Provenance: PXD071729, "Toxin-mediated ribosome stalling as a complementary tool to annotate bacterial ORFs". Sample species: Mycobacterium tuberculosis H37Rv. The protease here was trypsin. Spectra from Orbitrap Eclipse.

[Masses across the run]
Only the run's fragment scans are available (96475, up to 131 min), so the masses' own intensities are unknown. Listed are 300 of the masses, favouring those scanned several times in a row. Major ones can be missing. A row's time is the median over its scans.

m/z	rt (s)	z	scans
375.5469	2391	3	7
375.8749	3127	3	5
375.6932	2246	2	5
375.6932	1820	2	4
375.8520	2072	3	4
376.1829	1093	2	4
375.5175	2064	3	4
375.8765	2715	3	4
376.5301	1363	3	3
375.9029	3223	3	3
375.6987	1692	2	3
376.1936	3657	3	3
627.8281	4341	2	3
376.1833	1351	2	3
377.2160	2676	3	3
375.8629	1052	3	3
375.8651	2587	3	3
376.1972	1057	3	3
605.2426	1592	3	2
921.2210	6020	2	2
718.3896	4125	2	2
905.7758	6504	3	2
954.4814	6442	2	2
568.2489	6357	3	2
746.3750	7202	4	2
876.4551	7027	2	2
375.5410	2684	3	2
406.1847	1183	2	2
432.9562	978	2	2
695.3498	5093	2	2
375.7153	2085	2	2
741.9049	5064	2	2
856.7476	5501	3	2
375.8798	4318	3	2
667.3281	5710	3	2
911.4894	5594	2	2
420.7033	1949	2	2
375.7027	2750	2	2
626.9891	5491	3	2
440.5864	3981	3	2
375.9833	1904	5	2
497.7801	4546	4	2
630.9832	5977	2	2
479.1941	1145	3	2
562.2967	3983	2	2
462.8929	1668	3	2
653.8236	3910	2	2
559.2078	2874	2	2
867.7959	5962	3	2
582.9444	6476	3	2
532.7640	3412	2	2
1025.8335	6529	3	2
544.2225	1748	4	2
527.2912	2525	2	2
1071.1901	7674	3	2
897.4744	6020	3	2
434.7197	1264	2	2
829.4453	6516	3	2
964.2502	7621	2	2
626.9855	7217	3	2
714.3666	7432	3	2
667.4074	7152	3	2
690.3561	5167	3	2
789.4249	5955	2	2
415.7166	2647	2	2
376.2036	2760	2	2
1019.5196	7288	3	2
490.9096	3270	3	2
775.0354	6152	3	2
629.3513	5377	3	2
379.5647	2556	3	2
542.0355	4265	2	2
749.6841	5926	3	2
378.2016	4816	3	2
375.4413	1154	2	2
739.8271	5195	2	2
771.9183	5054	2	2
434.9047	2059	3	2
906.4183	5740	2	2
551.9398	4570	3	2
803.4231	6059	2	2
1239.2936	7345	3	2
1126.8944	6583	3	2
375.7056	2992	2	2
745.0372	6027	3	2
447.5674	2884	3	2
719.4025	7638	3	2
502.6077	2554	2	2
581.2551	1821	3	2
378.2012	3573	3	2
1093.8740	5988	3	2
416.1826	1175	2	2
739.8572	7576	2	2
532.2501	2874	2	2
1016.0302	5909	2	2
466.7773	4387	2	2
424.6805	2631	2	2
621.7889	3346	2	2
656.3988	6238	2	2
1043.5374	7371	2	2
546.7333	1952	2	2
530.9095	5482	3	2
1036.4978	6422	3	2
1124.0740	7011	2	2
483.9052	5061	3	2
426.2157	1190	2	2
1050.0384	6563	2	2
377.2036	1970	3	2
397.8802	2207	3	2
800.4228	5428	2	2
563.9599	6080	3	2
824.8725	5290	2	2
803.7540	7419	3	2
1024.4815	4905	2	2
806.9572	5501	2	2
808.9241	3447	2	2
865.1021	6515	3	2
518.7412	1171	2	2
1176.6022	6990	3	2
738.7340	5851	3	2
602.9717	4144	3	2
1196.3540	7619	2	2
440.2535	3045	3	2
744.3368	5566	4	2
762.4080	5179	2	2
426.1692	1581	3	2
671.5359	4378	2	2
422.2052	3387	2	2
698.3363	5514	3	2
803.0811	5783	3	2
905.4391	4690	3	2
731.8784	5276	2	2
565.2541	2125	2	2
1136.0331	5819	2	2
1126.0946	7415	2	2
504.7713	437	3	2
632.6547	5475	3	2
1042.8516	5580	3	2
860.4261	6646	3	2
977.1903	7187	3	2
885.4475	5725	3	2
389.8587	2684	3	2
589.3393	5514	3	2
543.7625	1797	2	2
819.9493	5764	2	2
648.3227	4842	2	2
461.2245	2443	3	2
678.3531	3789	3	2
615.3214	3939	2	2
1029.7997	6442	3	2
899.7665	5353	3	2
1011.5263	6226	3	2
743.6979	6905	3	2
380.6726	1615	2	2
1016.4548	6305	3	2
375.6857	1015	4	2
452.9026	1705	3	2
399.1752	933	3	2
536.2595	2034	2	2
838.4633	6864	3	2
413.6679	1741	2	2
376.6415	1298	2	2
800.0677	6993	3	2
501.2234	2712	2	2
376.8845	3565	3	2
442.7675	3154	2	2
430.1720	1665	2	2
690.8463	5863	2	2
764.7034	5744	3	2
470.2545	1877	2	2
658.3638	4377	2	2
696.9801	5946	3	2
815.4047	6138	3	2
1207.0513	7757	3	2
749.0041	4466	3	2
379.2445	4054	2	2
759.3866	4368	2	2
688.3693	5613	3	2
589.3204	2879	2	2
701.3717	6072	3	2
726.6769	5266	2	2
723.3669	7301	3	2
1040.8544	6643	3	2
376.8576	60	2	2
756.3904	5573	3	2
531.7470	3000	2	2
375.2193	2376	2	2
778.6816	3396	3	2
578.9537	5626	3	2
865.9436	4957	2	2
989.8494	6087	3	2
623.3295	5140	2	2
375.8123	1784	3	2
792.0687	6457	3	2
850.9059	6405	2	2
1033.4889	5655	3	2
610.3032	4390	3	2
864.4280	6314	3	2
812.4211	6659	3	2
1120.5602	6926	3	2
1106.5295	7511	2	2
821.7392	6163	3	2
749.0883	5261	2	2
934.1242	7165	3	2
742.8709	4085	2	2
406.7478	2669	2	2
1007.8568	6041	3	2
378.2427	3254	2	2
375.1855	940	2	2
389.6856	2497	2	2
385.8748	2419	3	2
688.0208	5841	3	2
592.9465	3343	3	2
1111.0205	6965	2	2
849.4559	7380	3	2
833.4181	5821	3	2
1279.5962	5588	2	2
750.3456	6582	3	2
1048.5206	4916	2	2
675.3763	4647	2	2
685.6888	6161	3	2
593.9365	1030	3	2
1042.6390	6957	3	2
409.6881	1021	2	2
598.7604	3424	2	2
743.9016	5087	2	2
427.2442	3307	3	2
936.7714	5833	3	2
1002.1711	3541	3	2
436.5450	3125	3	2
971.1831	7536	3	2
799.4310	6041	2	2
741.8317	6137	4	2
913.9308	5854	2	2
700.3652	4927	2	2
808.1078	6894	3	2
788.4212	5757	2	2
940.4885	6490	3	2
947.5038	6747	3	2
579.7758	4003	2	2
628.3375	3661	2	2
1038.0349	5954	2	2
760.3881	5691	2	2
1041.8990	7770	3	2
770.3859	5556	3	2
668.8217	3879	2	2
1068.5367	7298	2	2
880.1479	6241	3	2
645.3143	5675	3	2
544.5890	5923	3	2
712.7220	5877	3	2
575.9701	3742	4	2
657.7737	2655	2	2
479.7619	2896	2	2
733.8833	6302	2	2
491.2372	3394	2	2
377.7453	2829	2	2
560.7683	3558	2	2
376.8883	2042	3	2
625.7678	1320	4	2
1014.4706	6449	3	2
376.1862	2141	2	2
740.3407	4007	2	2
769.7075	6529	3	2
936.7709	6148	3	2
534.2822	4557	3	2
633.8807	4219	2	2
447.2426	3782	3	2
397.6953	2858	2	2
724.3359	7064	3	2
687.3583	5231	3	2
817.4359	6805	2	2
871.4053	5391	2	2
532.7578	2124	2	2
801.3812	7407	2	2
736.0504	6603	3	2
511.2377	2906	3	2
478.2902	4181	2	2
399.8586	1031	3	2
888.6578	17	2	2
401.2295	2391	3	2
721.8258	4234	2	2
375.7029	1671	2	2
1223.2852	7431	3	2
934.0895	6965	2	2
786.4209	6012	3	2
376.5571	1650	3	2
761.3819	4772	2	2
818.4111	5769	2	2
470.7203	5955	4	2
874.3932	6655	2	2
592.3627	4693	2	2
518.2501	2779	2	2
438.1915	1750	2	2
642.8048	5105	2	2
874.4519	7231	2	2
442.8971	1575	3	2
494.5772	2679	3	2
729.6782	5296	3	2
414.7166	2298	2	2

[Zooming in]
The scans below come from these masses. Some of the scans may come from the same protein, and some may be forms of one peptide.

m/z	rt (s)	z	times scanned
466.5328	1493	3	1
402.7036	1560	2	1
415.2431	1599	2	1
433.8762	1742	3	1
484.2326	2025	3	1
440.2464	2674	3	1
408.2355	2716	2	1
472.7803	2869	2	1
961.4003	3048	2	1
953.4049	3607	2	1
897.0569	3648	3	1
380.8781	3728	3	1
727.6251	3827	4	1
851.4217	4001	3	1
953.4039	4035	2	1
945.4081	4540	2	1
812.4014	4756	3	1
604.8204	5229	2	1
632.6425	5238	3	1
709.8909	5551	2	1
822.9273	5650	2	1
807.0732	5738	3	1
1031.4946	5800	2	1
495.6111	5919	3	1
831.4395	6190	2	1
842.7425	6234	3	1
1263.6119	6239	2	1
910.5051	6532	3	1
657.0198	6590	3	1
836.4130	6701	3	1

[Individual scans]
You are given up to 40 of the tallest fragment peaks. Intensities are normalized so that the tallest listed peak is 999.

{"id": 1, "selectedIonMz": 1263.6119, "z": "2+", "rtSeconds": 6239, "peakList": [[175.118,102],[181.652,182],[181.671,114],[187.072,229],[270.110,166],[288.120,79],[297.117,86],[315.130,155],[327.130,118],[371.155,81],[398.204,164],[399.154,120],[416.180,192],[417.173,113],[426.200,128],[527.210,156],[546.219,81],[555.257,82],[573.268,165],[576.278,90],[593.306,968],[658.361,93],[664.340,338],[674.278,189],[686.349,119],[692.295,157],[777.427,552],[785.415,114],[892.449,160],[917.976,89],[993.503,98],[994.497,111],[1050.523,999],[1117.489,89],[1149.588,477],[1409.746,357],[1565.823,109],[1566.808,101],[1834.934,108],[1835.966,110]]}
Top hit: ETGEQFPGDGVFLVGTDIAPGTYR (confidence 99%)
Peak assignments:
- y1, 175.118
- GE internal, 187.072
- b3-H2O, 270.110
- b3, 288.120
- GEQ internal, 315.130
- PGDG internal, 327.130
- b4-H2O, 399.154
- TGEQ internal, 416.180
- PGDGV internal, 426.200
- b5-H2O, 527.210
- PGDGVF internal, 573.268
- y5-NH3, 576.278
- y5, 593.306
- y6, 664.340
- b6-H2O, 674.278
- b6, 692.295
- y7, 777.427
- y8, 892.449
- y18++, 917.976
- y9, 993.503
- y9 13C, 994.497
- y10, 1050.523
- b11, 1117.489
- y11, 1149.588
- y13, 1409.746
- y15, 1565.823
- y18, 1834.934

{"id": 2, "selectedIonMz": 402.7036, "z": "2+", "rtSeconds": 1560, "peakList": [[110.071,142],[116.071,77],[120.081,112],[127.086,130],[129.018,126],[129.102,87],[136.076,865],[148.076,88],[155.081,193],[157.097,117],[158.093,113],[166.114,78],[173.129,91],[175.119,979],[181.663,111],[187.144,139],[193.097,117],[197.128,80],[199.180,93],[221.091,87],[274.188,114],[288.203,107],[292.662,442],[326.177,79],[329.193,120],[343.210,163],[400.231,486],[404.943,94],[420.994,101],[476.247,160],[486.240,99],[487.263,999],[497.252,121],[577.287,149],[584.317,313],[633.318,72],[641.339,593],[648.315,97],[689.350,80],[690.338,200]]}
Top hit: YGPSGPAR (confidence 99%)
Peak assignments:
- GP-CO internal, 127.086
- immonium Y, 136.076
- GP internal, 155.081
- y1-NH3, 158.093
- y1, 175.119
- a2, 193.097
- b2, 221.091
- y6++, 292.662
- y3, 343.210
- y4, 400.231
- y5, 487.263
- y6, 584.317
- y7, 641.339

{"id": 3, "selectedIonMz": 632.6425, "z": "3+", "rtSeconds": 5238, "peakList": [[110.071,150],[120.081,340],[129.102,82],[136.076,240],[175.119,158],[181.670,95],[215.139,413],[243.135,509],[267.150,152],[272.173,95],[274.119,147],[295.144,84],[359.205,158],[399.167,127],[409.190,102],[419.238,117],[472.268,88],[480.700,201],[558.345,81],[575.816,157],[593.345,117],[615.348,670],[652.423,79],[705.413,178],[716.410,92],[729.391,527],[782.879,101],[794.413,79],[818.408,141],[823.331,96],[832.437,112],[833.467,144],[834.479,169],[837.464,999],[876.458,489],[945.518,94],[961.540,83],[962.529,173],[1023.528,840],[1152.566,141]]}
Top hit: YPASMASDHVPFYIAAR (confidence 90%)
Peak assignments:
- immonium H, 110.071
- immonium F, 120.081
- immonium Y, 136.076
- y1, 175.119
- y7++, 419.238
- b9++, 480.700
- y5, 593.345
- y14++, 782.879
- y15++, 818.408
- b8, 823.331
- y7, 837.464
Probably mixed in: LEFFNPANSVK (2+, m/z 633.33): b2 243.135, y6 615.348, y7 729.391, y8 876.458, y9 1023.528, y10 1152.566

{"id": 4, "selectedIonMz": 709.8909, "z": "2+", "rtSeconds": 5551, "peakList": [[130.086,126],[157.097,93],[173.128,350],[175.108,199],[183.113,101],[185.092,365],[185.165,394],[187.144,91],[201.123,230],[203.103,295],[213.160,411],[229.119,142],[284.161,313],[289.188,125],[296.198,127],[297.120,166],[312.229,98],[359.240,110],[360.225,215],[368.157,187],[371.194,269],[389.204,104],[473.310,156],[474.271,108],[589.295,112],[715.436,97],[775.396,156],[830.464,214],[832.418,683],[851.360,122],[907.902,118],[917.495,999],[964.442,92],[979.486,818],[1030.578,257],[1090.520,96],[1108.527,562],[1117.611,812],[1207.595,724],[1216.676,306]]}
Top hit: TTVSISDEILAAAK (confidence 99%)
Peak assignments:
- y1-NH3, 130.086
- a2, 175.108
- b2-H2O, 185.092
- y2-NH3, 201.123
- b2, 203.103
- b3-H2O, 284.161
- y3, 289.188
- y4, 360.225
- b4-H2O, 371.194
- b4, 389.204
- y5, 473.310
- y7, 715.436
- y8, 830.464
- y9, 917.495
- y10, 1030.578
- y11, 1117.611
- y12, 1216.676
Probably mixed in: IVVEFGSVDDLAR (2+, m/z 710.38): b2 213.160, b3 312.229, y3 359.240, y4 474.271, y5 589.295, y7 775.396, y8 832.418, y9 979.486, y10 1108.527, y11 1207.595

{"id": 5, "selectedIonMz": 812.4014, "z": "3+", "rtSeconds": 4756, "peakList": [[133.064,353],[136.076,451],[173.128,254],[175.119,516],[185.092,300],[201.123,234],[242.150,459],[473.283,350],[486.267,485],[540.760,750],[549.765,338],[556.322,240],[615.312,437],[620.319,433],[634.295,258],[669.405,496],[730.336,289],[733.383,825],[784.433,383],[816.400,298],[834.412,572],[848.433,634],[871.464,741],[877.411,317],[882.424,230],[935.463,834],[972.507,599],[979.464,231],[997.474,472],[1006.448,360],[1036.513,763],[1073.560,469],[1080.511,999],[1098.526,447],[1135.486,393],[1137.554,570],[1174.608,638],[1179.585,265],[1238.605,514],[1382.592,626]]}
Top hit: DPVGHQVTYTVTTTSDLM(ox)ANIR (confidence 99%)
Peak assignments:
- immonium Y, 136.076
- VT-CO internal, 173.128
- y1, 175.119
- a2, 185.092
- VT internal, 201.123
- y4, 473.283
- b10-H2O++, 540.760
- b10++, 549.765
- y5-CH4SO, 556.322
- y5, 620.319
- b6, 634.295
- y6-CH4SO, 669.405
- y7-CH4SO, 784.433
- b8-H2O, 816.400
- b8, 834.412
- y7, 848.433
- y8-CH4SO, 871.464
- y8, 935.463
- y9-CH4SO, 972.507
- b9-H2O, 979.464
- b9, 997.474
- y9, 1036.513
- y10-CH4SO, 1073.560
- b10-H2O, 1080.511
- b10, 1098.526
- y10, 1137.554
- y11-CH4SO, 1174.608
- b11-H2O, 1179.585
- y11, 1238.605

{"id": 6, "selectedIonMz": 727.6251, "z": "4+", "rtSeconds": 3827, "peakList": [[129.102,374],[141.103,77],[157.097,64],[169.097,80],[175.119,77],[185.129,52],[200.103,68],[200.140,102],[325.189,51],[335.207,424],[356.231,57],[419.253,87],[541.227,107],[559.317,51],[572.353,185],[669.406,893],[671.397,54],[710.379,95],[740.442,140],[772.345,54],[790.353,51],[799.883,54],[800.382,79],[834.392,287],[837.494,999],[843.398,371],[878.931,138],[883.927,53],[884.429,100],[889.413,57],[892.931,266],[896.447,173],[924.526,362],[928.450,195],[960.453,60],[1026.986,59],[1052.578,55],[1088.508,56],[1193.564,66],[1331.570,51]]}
Top hit: VGAKPAGEADPYRDNGSVAQSPAPGGLGIR (confidence 90%)
Peak assignments:
- a2, 129.102
- PA-CO internal, 141.103
- b2, 157.097
- PA internal, 169.097
- y1, 175.119
- AQ internal, 200.103
- a3, 200.140
- PGGL internal, 325.189
- y7++, 335.207
- b4, 356.231
- y9++, 419.253
- PAGEAD internal, 541.227
- y6, 572.353
- y7, 669.406
- b8, 710.379
- y8, 740.442
- b16++, 799.883
- b16++ 13C, 800.382
- b17-H2O++, 834.392
- y9, 837.494
- b17++, 843.398
- b18-H2O++, 883.927
- b18-H2O++ 13C, 884.429
- b18++, 892.931
- b10, 896.447
- y10, 924.526
- b19++, 928.450
- b21-H2O++, 1026.986
- y11, 1052.578

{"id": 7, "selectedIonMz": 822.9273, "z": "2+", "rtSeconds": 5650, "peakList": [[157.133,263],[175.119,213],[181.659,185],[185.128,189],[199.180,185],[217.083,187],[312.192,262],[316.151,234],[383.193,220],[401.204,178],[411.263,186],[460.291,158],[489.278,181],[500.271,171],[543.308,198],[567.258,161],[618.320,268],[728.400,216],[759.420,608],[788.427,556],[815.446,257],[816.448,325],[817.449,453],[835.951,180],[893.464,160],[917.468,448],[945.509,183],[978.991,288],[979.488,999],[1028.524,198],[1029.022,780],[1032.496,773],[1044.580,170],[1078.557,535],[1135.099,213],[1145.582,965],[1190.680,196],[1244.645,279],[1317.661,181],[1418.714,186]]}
Top hit: ALSEVLDEGLELNSR (confidence 99%)
Peak assignments:
- a2, 157.133
- y1, 175.119
- b2, 185.128
- SEV internal, 316.151
- b4-H2O, 383.193
- b4, 401.204
- y4, 489.278
- b5, 500.271
- y5, 618.320
- y7, 788.427
- y8, 917.468
- y9, 1032.496
- y10, 1145.582
- y11, 1244.645

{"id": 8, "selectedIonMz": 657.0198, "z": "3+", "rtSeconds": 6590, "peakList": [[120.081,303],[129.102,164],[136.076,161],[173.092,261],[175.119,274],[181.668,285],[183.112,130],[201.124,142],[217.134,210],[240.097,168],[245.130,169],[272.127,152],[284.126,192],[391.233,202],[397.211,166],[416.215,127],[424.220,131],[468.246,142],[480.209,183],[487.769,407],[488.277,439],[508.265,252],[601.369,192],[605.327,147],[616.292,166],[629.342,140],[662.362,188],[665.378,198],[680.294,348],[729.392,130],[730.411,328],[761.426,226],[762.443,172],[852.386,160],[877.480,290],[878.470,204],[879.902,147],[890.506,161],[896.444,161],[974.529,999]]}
Top hit: FSPPPVVDGVPFELELAR (confidence 90%)
Peak assignments:
- immonium F, 120.081
- y1, 175.119
- PF-CO internal, 217.134
- PF internal, 245.130
- PPPV internal, 391.233
- PVVDG internal, 468.246
- y8++, 487.769
- y4, 488.277
- y5, 601.369
- PPPVVD internal, 605.327
- y6, 730.411
- y7, 877.480
- b9, 896.444
- y8, 974.529

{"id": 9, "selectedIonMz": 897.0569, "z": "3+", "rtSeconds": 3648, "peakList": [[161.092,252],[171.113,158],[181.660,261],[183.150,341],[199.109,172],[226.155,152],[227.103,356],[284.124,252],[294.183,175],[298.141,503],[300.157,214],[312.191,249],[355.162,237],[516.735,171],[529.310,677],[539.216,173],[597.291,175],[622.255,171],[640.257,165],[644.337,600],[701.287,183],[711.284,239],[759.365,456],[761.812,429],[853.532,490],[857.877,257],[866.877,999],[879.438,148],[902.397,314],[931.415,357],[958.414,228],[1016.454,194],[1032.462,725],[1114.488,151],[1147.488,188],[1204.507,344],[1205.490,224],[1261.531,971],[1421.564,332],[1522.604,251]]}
Top hit: TSDGPEAVEAPLTC(cam)GGDTGDDDRPKE (confidence 99%)
Peak assignments:
- a2, 161.092
- AV internal, 171.113
- PE-CO internal, 199.109
- PK internal, 226.155
- PE internal, 227.103
- GPE internal, 284.124
- PLT-H2O internal, 294.183
- PEA internal, 298.141
- EAV internal, 300.157
- PLT internal, 312.191
- GPEA internal, 355.162
- y9++, 516.735
- y4, 529.310
- PEAVEA internal, 597.291
- b7-H2O, 640.257
- y5, 644.337
- y13++, 711.284
- y6, 759.365
- y14++, 761.812
- y16-H2O++, 857.877
- y16++, 866.877
- y17++, 902.397
- y8, 931.415
- y19++, 1016.454
- y9, 1032.462
- y10, 1147.488
- y11, 1204.507
- y12, 1261.531
- y13, 1421.564
- y14, 1522.604

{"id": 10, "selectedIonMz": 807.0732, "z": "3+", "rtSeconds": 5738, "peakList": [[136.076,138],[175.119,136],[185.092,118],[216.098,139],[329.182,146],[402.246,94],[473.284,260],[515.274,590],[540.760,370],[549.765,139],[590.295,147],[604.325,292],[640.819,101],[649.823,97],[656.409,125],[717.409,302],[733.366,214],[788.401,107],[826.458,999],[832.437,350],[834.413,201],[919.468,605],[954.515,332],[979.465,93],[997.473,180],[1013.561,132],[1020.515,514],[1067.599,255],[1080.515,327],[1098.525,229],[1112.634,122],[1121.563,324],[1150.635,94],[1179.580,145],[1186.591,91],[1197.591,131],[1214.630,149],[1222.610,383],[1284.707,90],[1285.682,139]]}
Compared with scan 5, this peptide measures about 15.98 Da lighter. Recurring here: that scan's b8, b9, b10, b10++, y1 and y4. Moved by the same mass: scan 5's y5 to 604.325, y7 to 832.437, y8 to 919.468, y9 to 1020.515, y10 to 1121.563.
Top hit: DPVGHQVTYTVTTTSDLMANIR (confidence 99%)
Peak assignments:
- immonium Y, 136.076
- y1, 175.119
- a2, 185.092
- QVT internal, 329.182
- y3, 402.246
- y4, 473.284
- b10-H2O++, 540.760
- b10++, 549.765
- b11-H2O++, 590.295
- y5, 604.325
- b12-H2O++, 640.819
- b12++, 649.823
- y6, 717.409
- b7, 733.366
- y7, 832.437
- b8, 834.413
- y8, 919.468
- b9-H2O, 979.465
- b9, 997.473
- y9, 1020.515
- b10-H2O, 1080.515
- b10, 1098.525
- y10, 1121.563
- b11-H2O, 1179.580
- b11, 1197.591
- y11, 1222.610

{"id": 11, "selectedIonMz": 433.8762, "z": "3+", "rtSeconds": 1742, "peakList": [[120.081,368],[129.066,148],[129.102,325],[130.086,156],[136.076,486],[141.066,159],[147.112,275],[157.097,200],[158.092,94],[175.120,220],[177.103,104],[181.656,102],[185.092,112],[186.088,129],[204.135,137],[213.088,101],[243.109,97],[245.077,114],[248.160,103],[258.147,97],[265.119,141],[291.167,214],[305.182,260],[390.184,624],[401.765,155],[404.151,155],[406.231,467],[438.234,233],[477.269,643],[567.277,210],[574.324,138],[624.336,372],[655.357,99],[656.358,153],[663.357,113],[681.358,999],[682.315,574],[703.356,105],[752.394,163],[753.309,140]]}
Top hit: unidentified
Some peaks fit a peptide that may have been co-isolated: GGAGFATGTK (2+, m/z 433.72): y1 147.112, b3 186.088, b4 243.109, y2 248.160, y3 305.182, y4 406.231, y5 477.269, y6 624.336, y7 681.358, y8 752.394

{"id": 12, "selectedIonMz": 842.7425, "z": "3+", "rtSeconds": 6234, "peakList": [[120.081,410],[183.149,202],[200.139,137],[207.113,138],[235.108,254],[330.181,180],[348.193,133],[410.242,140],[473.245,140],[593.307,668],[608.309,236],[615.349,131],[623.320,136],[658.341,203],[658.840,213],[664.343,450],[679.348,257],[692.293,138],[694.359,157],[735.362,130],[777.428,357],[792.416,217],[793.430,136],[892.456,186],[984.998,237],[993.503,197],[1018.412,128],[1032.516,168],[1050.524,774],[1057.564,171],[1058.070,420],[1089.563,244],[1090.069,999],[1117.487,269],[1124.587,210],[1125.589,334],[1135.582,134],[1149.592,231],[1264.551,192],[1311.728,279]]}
The same neutral mass as scan 1, at another charge and at about the same time. The peaks in common include that scan's b11, y5, y6, y7, y8, y9, y10 and y11.
Top hit: ETGEQFPGDGVFLVGTDIAPGTYR (confidence 90%)
Peak assignments:
- immonium F, 120.081
- y5, 593.307
- y6, 664.343
- b6, 692.293
- y7, 777.428
- y8, 892.456
- y9, 993.503
- b10, 1018.412
- y10-H2O, 1032.516
- y10, 1050.524
- b11, 1117.487
- y11, 1149.592
- b12, 1264.551

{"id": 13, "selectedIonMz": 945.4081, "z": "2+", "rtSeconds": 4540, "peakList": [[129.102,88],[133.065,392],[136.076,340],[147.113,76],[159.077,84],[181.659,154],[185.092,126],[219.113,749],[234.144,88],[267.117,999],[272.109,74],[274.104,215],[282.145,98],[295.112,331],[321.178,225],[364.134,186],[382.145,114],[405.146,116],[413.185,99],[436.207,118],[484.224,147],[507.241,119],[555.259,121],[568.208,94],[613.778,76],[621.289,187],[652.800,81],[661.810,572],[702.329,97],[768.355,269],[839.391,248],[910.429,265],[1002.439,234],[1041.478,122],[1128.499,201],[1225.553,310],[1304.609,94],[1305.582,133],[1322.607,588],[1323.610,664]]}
Top hit: YMSADPPSMAAFNADSSK (confidence 99%)
Peak assignments:
- y1-H2O, 129.102
- immonium Y, 136.076
- y1, 147.113
- SA internal, 159.077
- PS internal, 185.092
- AF internal, 219.113
- y2, 234.144
- a2, 267.117
- SAD internal, 274.104
- PPS internal, 282.145
- b2, 295.112
- y3, 321.178
- b3-H2O, 364.134
- b3, 382.145
- MSAD internal, 405.146
- PPSM internal, 413.185
- y4, 436.207
- PPSMA internal, 484.224
- y5, 507.241
- PPSMAA internal, 555.259
- b5, 568.208
- y6, 621.289
- y13-H2O++, 652.800
- y13++, 661.810
- y7, 768.355
- y8, 839.391
- y9, 910.429
- y10, 1041.478
- y11, 1128.499
- y12, 1225.553
- y13-H2O, 1304.609
- y13-NH3, 1305.582
- y13, 1322.607
- y13 13C, 1323.610

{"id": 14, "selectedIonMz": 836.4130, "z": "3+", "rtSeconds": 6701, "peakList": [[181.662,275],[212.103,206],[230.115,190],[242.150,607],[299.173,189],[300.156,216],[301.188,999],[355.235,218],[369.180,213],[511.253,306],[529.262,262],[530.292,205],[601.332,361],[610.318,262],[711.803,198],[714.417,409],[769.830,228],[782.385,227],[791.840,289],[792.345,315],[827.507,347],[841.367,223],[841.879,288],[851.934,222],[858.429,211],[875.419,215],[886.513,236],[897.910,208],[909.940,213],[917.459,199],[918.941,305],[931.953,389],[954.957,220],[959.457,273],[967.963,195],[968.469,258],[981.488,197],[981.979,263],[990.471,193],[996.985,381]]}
Top hit: ADPVGHQVTYTVTTTSDLM(ox)ANIR picked at isotope +1 (confidence 35%)
Peak assignments:
- y15++, 851.934
- y8-H2O, 917.459

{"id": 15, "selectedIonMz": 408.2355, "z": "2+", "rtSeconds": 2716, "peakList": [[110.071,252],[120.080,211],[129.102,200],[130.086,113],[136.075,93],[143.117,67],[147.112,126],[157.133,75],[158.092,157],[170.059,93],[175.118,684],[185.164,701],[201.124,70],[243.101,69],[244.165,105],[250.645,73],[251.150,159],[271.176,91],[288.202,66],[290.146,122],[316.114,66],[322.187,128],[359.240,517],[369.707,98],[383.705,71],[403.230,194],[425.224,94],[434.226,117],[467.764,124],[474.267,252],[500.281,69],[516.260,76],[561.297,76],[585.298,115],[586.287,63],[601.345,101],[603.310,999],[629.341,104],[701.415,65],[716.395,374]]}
Top hit: VIEDALR (confidence 99%)
Peak assignments:
- y1-NH3, 158.092
- y1, 175.118
- a2, 185.164
- y2-NH3, 271.176
- y2, 288.202
- EDA internal, 316.114
- y3, 359.240
- y4, 474.267
- y5-H2O, 585.298
- y5-NH3, 586.287
- y5, 603.310
- y6, 716.395

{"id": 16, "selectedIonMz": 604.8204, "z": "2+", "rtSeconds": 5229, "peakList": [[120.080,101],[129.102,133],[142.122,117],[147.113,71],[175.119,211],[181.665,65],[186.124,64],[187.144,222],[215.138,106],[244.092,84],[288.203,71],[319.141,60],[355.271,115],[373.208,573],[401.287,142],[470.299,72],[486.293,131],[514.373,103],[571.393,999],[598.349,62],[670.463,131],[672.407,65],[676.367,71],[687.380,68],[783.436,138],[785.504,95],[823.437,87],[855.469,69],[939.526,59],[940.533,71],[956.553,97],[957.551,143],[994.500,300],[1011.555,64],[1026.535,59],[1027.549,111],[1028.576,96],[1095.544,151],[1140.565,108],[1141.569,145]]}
Top hit: LTGNFW(kyn)LPEK (confidence 90%)
Peak assignments:
- immonium F, 120.080
- y1-H2O, 129.102
- y1, 147.113
- a2, 187.144
- b2, 215.138
- GNF internal, 319.141
- y3, 373.208
- y4, 486.293
- y5, 676.367
- y6, 823.437
- y8, 994.500
- y9, 1095.544

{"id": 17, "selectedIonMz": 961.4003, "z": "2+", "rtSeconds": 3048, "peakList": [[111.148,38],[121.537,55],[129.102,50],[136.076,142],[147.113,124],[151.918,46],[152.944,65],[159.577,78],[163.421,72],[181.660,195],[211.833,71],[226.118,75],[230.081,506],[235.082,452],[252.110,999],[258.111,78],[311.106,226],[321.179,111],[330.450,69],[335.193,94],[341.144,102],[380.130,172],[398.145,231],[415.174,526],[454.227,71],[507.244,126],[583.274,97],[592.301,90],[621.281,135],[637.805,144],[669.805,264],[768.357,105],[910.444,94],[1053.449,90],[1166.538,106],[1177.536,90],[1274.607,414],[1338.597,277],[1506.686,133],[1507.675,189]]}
Compared with scan 13, the neutral mass is about 31.98 Da heavier. Recurring here: scan 13's y1, y3, y5, y6, y7 and y9.
Top hit: YM(ox)SADPPSM(ox)AAFNADSSK (confidence 99%)
Peak assignments:
- y1-H2O, 129.102
- immonium Y, 136.076
- y1, 147.113
- b2, 311.106
- y3, 321.179
- b3-H2O, 380.130
- b3, 398.145
- y5, 507.244
- y6, 621.281
- y13-CH4SO++, 637.805
- y13++, 669.805
- y7, 768.357
- y9, 910.444
- y13-CH4SO, 1274.607
- y13, 1338.597
Probably mixed in: NHYPQDLEC(cam)TAQESTK (2+, m/z 960.92): b2 252.110, y3 335.193, b3 415.174, y9 1053.449, y10 1166.538, y13 1506.686

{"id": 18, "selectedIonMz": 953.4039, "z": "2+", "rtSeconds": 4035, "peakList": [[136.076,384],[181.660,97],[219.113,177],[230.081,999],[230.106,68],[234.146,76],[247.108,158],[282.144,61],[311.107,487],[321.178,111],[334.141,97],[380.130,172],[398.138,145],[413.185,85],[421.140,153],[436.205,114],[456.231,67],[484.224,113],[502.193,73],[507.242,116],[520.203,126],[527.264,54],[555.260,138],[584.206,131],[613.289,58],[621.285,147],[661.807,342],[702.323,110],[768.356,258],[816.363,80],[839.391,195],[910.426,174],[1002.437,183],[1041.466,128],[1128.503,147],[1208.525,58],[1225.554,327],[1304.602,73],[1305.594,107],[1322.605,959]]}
Compared with scan 17, this peptide measures about 15.99 Da lighter. Recurring here: that scan's b2, b3, y3, y5, y6, y7 and y9. Moved by the same mass, divided by the ion's charge: scan 17's y13 to 1322.605, y13++ to 661.807.
Top hit: YM(ox)SADPPSMAAFNADSSK (confidence 99%)
Peak assignments:
- immonium Y, 136.076
- AF internal, 219.113
- y2, 234.146
- b2-CH4SO, 247.108
- PPS internal, 282.144
- b2, 311.107
- y3, 321.178
- b3-CH4SO, 334.141
- b3-H2O, 380.130
- b3, 398.138
- PPSM internal, 413.185
- M(ox)SAD internal, 421.140
- y4, 436.205
- PPSMA internal, 484.224
- y5, 507.242
- b5-CH4SO, 520.203
- PPSMAA internal, 555.260
- b5, 584.206
- y6, 621.285
- y13++, 661.807
- y7, 768.356
- y8, 839.391
- y9, 910.426
- y10, 1041.466
- y11, 1128.503
- y12-NH3, 1208.525
- y12, 1225.554
- y13-H2O, 1304.602
- y13-NH3, 1305.594
- y13, 1322.605

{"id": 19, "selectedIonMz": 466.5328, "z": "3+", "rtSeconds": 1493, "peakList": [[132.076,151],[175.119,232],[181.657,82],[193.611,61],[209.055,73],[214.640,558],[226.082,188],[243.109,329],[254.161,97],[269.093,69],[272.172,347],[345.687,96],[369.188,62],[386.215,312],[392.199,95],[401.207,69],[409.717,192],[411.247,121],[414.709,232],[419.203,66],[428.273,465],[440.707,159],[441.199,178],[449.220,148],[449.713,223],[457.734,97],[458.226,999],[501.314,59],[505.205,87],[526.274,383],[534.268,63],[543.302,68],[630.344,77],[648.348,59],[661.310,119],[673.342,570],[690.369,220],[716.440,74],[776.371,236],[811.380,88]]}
Top hit: QWHNTDDDPNR (confidence 60%)
Peak assignments:
- y1, 175.119
- y3++, 193.611
- y3-NH3, 369.188
- y3, 386.215
Probably mixed in: NQFDRPR (2+, m/z 466.74): b2 243.109, y2 272.172, y3 428.273, b4 505.205, y4 543.302, b5 661.310, y5 690.369

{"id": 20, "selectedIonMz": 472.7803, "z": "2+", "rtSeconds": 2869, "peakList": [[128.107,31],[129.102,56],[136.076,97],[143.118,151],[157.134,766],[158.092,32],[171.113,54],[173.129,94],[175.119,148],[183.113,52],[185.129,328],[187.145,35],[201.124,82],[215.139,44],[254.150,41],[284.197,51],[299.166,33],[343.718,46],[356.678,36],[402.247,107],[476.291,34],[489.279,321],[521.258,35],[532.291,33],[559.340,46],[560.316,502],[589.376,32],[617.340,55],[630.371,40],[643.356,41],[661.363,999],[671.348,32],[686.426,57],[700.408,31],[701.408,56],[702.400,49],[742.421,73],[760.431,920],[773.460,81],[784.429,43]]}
Top hit: AIVTASGGLR (confidence 99%)
Peak assignments:
- GL-CO internal, 143.118
- a2, 157.134
- y1-NH3, 158.092
- GL internal, 171.113
- VT-CO internal, 173.129
- y1, 175.119
- VT-H2O internal, 183.113
- b2, 185.129
- VT internal, 201.124
- b3, 284.197
- y4, 402.247
- y5, 489.279
- y6, 560.316
- y7-H2O, 643.356
- y7, 661.363
- y8-H2O, 742.421
- y8, 760.431

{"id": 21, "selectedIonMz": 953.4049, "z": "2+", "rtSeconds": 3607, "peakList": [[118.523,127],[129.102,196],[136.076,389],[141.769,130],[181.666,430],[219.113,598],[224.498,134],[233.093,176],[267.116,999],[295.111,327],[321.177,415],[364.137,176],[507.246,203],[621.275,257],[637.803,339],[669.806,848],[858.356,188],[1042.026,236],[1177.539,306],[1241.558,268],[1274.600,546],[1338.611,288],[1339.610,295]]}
The same precursor as scan 18, but 7 min earlier. A modification may sit on another residue here, which would move the fragments between the two sites. The peaks in common include that scan's y3, y5 and y6.
Top hit: YMSADPPSM(ox)AAFNADSSK (confidence 90%)
Peak assignments:
- y1-H2O, 129.102
- immonium Y, 136.076
- AF internal, 219.113
- a2, 267.116
- b2, 295.111
- y3, 321.177
- b3-H2O, 364.137
- y5, 507.246
- y6, 621.275
- y13-CH4SO++, 637.803
- y13++, 669.806
- y12, 1241.558
- y13-CH4SO, 1274.600
- y13, 1338.611
- y13 13C, 1339.610

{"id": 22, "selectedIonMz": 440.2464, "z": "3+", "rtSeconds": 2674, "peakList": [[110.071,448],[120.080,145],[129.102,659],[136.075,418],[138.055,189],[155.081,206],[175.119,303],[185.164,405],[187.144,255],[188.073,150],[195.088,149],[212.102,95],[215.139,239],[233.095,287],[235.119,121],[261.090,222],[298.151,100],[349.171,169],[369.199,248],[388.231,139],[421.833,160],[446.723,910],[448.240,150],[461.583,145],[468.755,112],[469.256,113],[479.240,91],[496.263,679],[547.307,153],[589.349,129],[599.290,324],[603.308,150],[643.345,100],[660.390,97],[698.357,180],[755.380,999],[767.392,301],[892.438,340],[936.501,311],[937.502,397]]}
Top hit: VLTIHGVTEHGR (confidence 99%)
Peak assignments:
- immonium H, 110.071
- y1, 175.119
- a2, 185.164
- y3, 369.199
- y8++, 446.723
- y5, 599.290
- y6, 698.357
- y7, 755.380
- y8, 892.438
Probably mixed in: IGYVVSDK (2+, m/z 440.74): y3 349.171, y4 448.240, y5 547.307, y7 767.392

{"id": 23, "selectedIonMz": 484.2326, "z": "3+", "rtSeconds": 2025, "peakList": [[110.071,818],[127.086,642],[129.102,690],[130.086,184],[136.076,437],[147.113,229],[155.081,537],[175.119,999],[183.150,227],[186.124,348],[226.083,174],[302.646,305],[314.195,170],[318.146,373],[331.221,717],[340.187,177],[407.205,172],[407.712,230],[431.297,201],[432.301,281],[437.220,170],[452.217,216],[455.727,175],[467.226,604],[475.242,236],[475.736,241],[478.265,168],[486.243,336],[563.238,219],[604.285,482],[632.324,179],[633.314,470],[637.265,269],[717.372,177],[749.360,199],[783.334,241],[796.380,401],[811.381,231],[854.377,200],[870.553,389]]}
Top hit: NQHADAPLHYER (confidence 90%)
Peak assignments:
- immonium H, 110.071
- immonium Y, 136.076
- y1, 175.119
- b2-NH3, 226.083
- y4++, 302.646
- y6++, 407.712
- y3, 467.226
- y4, 604.285
- b6, 637.265
- y5, 717.372

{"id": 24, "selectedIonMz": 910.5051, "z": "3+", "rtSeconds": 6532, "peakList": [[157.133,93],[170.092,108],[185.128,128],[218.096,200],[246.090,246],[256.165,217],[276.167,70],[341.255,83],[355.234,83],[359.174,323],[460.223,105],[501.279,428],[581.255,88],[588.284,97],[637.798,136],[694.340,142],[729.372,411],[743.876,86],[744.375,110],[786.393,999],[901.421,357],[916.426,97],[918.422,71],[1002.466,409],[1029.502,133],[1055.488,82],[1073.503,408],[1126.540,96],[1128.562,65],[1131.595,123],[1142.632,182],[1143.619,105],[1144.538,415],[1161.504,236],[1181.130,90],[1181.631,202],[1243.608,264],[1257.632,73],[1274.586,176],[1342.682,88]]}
Top hit: IAAIVASAIEYEIKDPGLAGVTITDAK (confidence 60%)
Peak assignments:
- a2, 157.133
- b2, 185.128
- b3, 256.165
- y22++, 1131.595
- y12, 1142.632
- y23++, 1181.130
- y23++ 13C, 1181.631
Probably mixed in: NMITGAAQMDGAILVVAATDGPMPQTR (3+, m/z 910.45): b2 246.090, y2 276.167, b3 359.174, b4 460.223, y4 501.279, b6 588.284, y6 729.372, y7 786.393, y8 901.421, b9 918.422, y9 1002.466, y10 1073.503, y11 1144.538, b12 1161.504, y12 1243.608, b13 1274.586, y13 1342.682

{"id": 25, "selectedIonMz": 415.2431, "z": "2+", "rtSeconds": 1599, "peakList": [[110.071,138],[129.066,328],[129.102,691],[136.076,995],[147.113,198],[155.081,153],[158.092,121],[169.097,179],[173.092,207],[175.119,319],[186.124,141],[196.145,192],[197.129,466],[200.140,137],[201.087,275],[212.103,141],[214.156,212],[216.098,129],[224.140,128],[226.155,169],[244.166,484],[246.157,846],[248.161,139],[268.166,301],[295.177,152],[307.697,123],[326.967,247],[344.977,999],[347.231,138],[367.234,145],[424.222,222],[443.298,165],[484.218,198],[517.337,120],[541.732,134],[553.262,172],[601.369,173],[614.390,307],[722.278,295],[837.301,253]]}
Top hit: TNPAVVTK (confidence 90%)
Peak assignments:
- y1-H2O, 129.102
- y1, 147.113
- b2, 216.098
- y2, 248.161
- y6++, 307.697
- y3, 347.231
- y5, 517.337
- y6, 614.390

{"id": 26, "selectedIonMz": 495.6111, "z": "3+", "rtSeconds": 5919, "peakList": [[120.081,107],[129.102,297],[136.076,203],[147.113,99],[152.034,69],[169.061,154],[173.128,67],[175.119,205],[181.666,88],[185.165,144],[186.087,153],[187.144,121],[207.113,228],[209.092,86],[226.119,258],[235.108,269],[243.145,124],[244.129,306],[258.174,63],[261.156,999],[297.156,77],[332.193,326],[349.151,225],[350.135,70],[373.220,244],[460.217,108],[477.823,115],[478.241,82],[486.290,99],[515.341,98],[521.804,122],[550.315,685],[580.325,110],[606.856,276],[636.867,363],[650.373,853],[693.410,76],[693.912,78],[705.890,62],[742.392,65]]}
Top hit: GQSLGAVIEDALRR (confidence 99%)
Peak assignments:
- b2-NH3, 169.061
- y1, 175.119
- b2, 186.087
- y4++, 258.174
- y8++, 486.290
- y4, 515.341
- y9++, 521.804
- y10++, 550.315
- y11++, 606.856
- y12++, 650.373
- y13-NH3++, 705.890

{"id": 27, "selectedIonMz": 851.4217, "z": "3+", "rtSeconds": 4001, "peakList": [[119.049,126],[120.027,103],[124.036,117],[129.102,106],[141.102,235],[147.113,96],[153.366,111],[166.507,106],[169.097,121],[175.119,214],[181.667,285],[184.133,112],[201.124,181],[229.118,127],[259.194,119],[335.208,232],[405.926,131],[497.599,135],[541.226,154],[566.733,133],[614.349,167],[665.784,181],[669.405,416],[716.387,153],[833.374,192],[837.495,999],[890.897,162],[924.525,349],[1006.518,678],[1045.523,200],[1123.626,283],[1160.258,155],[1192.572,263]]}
Against scan 6, this peptide measures about 355.23 Da lighter. Shared peaks include scan 6's y1, y7, y7++, y9 and y10. Moved by the same mass, divided by the ion's charge: scan 6's b10 to 541.226 (b6 here), b17++ to 665.784 (b13++ here).
Top hit: PAGEADPYRDNGSVAQSPAPGGLGIR (confidence 90%)
Peak assignments:
- a2, 141.102
- b2, 169.097
- y1, 175.119
- y7++, 335.208
- b6, 541.226
- b13++, 665.784
- y7, 669.405
- y9, 837.495
- y10, 924.525
- y20++, 1006.518
- y12, 1123.626
- y24++, 1192.572

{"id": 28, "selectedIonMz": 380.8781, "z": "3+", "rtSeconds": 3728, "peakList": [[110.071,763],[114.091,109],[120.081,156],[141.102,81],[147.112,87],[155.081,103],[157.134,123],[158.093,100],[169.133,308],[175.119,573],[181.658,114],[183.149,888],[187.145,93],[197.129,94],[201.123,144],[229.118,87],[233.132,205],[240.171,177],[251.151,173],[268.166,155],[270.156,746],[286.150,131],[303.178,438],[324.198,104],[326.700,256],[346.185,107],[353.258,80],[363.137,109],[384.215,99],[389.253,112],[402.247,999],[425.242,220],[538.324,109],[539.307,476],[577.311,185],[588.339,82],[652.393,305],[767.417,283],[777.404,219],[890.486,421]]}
Top hit: M(ox)IIDLHVQR (confidence 99%)
Peak assignments:
- immonium H, 110.071
- y1-NH3, 158.093
- y1, 175.119
- b2-CH4SO, 197.129
- ID-CO internal, 201.123
- ID internal, 229.118
- a2, 233.132
- LH internal, 251.151
- y4++, 270.156
- y2-NH3, 286.150
- y2, 303.178
- y5++, 326.700
- y6++, 384.215
- y3, 402.247
- b4-CH4SO, 425.242
- b5-CH4SO, 538.324
- y4, 539.307
- y5, 652.393
- y6, 767.417

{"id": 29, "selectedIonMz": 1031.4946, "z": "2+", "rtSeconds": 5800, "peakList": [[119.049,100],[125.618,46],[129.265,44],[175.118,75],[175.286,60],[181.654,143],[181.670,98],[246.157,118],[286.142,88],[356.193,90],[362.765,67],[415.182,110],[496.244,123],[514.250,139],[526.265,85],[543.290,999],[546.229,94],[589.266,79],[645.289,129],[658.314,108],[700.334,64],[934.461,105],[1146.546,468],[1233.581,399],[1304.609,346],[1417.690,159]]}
Top hit: EVVDAMLASPDYLDPAEAR (confidence 99%)
Peak assignments:
- y1, 175.118
- y2, 246.157
- b5-H2O, 496.244
- b5, 514.250
- y5-NH3, 526.265
- y5, 543.290
- b6, 645.289
- y6, 658.314
- y8, 934.461
- y10, 1146.546
- y11, 1233.581
- y12, 1304.609
- y13, 1417.690

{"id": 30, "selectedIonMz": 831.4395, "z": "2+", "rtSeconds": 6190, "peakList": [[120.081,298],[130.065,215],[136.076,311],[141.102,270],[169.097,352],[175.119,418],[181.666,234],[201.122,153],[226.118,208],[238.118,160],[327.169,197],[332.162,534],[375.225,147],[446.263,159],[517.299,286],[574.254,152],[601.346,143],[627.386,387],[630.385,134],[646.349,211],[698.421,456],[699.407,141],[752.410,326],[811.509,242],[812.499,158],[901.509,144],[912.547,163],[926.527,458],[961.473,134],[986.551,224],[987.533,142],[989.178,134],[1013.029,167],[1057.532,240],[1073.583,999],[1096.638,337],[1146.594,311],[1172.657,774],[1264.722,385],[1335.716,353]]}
Top hit: ASPAYVSDQLLAALDK (confidence 99%)
Peak assignments:
- immonium Y, 136.076
- b3-H2O, 238.118
- b4, 327.169
- PAY internal, 332.162
- y3, 375.225
- y4, 446.263
- y5, 517.299
- y6, 630.385
- y14++, 752.410
- y9, 986.551
- y10, 1073.583
- y11, 1172.657
- y12, 1335.716

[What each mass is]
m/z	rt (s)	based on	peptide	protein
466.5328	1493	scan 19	QWHNTDDDPNR (uncertain)	darT, if the peptide is right
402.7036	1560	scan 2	YGPSGPAR	lipV
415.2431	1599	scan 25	TNPAVVTK	Oxidoreductase (A0ABD4Q488)
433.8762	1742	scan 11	no label	-
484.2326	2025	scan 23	NQHADAPLHYER	Oxidoreductase (A0ABD4Q488)
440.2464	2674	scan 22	VLTIHGVTEHGR	lipV
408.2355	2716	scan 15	VIEDALR	vapB31 (or a close relative)
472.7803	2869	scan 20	AIVTASGGLR	Rv2576c
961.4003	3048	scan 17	YM(ox)SADPPSM(ox)AAFNADSSK	Rv2576c
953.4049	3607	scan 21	YMSADPPSM(ox)AAFNADSSK	Rv2576c
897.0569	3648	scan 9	TSDGPEAVEAPLTC(cam)GGDTGDDDRPKE	rbfA
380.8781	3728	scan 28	M(ox)IIDLHVQR	lipV
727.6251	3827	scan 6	VGAKPAGEADPYRDNGSVAQSPAPGGLGIR	rbfA
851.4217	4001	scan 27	PAGEADPYRDNGSVAQSPAPGGLGIR	rbfA
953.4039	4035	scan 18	YM(ox)SADPPSMAAFNADSSK	Rv2576c
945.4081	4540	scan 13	YMSADPPSMAAFNADSSK	Rv2576c
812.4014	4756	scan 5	DPVGHQVTYTVTTTSDLM(ox)ANIR	Rv2576c
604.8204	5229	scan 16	LTGNFW(kyn)LPEK	nrdF2 (or a close relative)
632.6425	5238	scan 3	YPASMASDHVPFYIAAR	darT
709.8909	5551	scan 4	TTVSISDEILAAAK	vapB31
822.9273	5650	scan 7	ALSEVLDEGLELNSR	vapB31
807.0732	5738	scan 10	DPVGHQVTYTVTTTSDLMANIR	Rv2576c
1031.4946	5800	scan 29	EVVDAMLASPDYLDPAEAR	lipV
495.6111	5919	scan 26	GQSLGAVIEDALRR	vapB31 (or a close relative)
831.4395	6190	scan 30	ASPAYVSDQLLAALDK	lipV
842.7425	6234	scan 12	ETGEQFPGDGVFLVGTDIAPGTYR	Rv1352
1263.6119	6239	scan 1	ETGEQFPGDGVFLVGTDIAPGTYR	Rv1352
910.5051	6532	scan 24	IAAIVASAIEYEIKDPGLAGVTITDAK (uncertain)	rbfA, if the peptide is right
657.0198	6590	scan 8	FSPPPVVDGVPFELELAR	Oxidoreductase (A0ABD4Q488)
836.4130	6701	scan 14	ADPVGHQVTYTVTTTSDLM(ox)ANIR picked at isotope +1 (only a guess)	Rv2576c, if the peptide is right

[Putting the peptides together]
- Scans 2, 22, 28, 29 and 30: 5 peptides of Lipase LipV (lipV, L0TC47). These scans cover residues 1-29, 123-141 and 210-225 of its 261 residues.
- Scans 4, 7, 15 and 26: 4 peptides of Antitoxin VapB31 (vapB31, O53811). These scans cover residues 3-16, 23-36 and 70-84 of its 85 residues. 2 of the peptides could also come from a close relative.
- Scans 5, 10, 13, 17, 18, 20 and 21: 3 peptides of Uncharacterized protein Rv2576c (Rv2576c, P9WL83). These scans cover residues 46-85 and 113-122 of its 154 residues. Scan 14 may belong here too.
- Scans 6, 9 and 27: 3 peptides of Ribosome-binding factor A (rbfA, P9WHJ7). These scans cover residues 128-183 of its 183 residues. Scan 24 may belong here too.
- Scans 8, 23 and 25: 3 peptides of Oxidoreductase (J8J21_09775, A0ABD4Q488). These scans cover residues 58-65 and 260-289 of its 363 residues.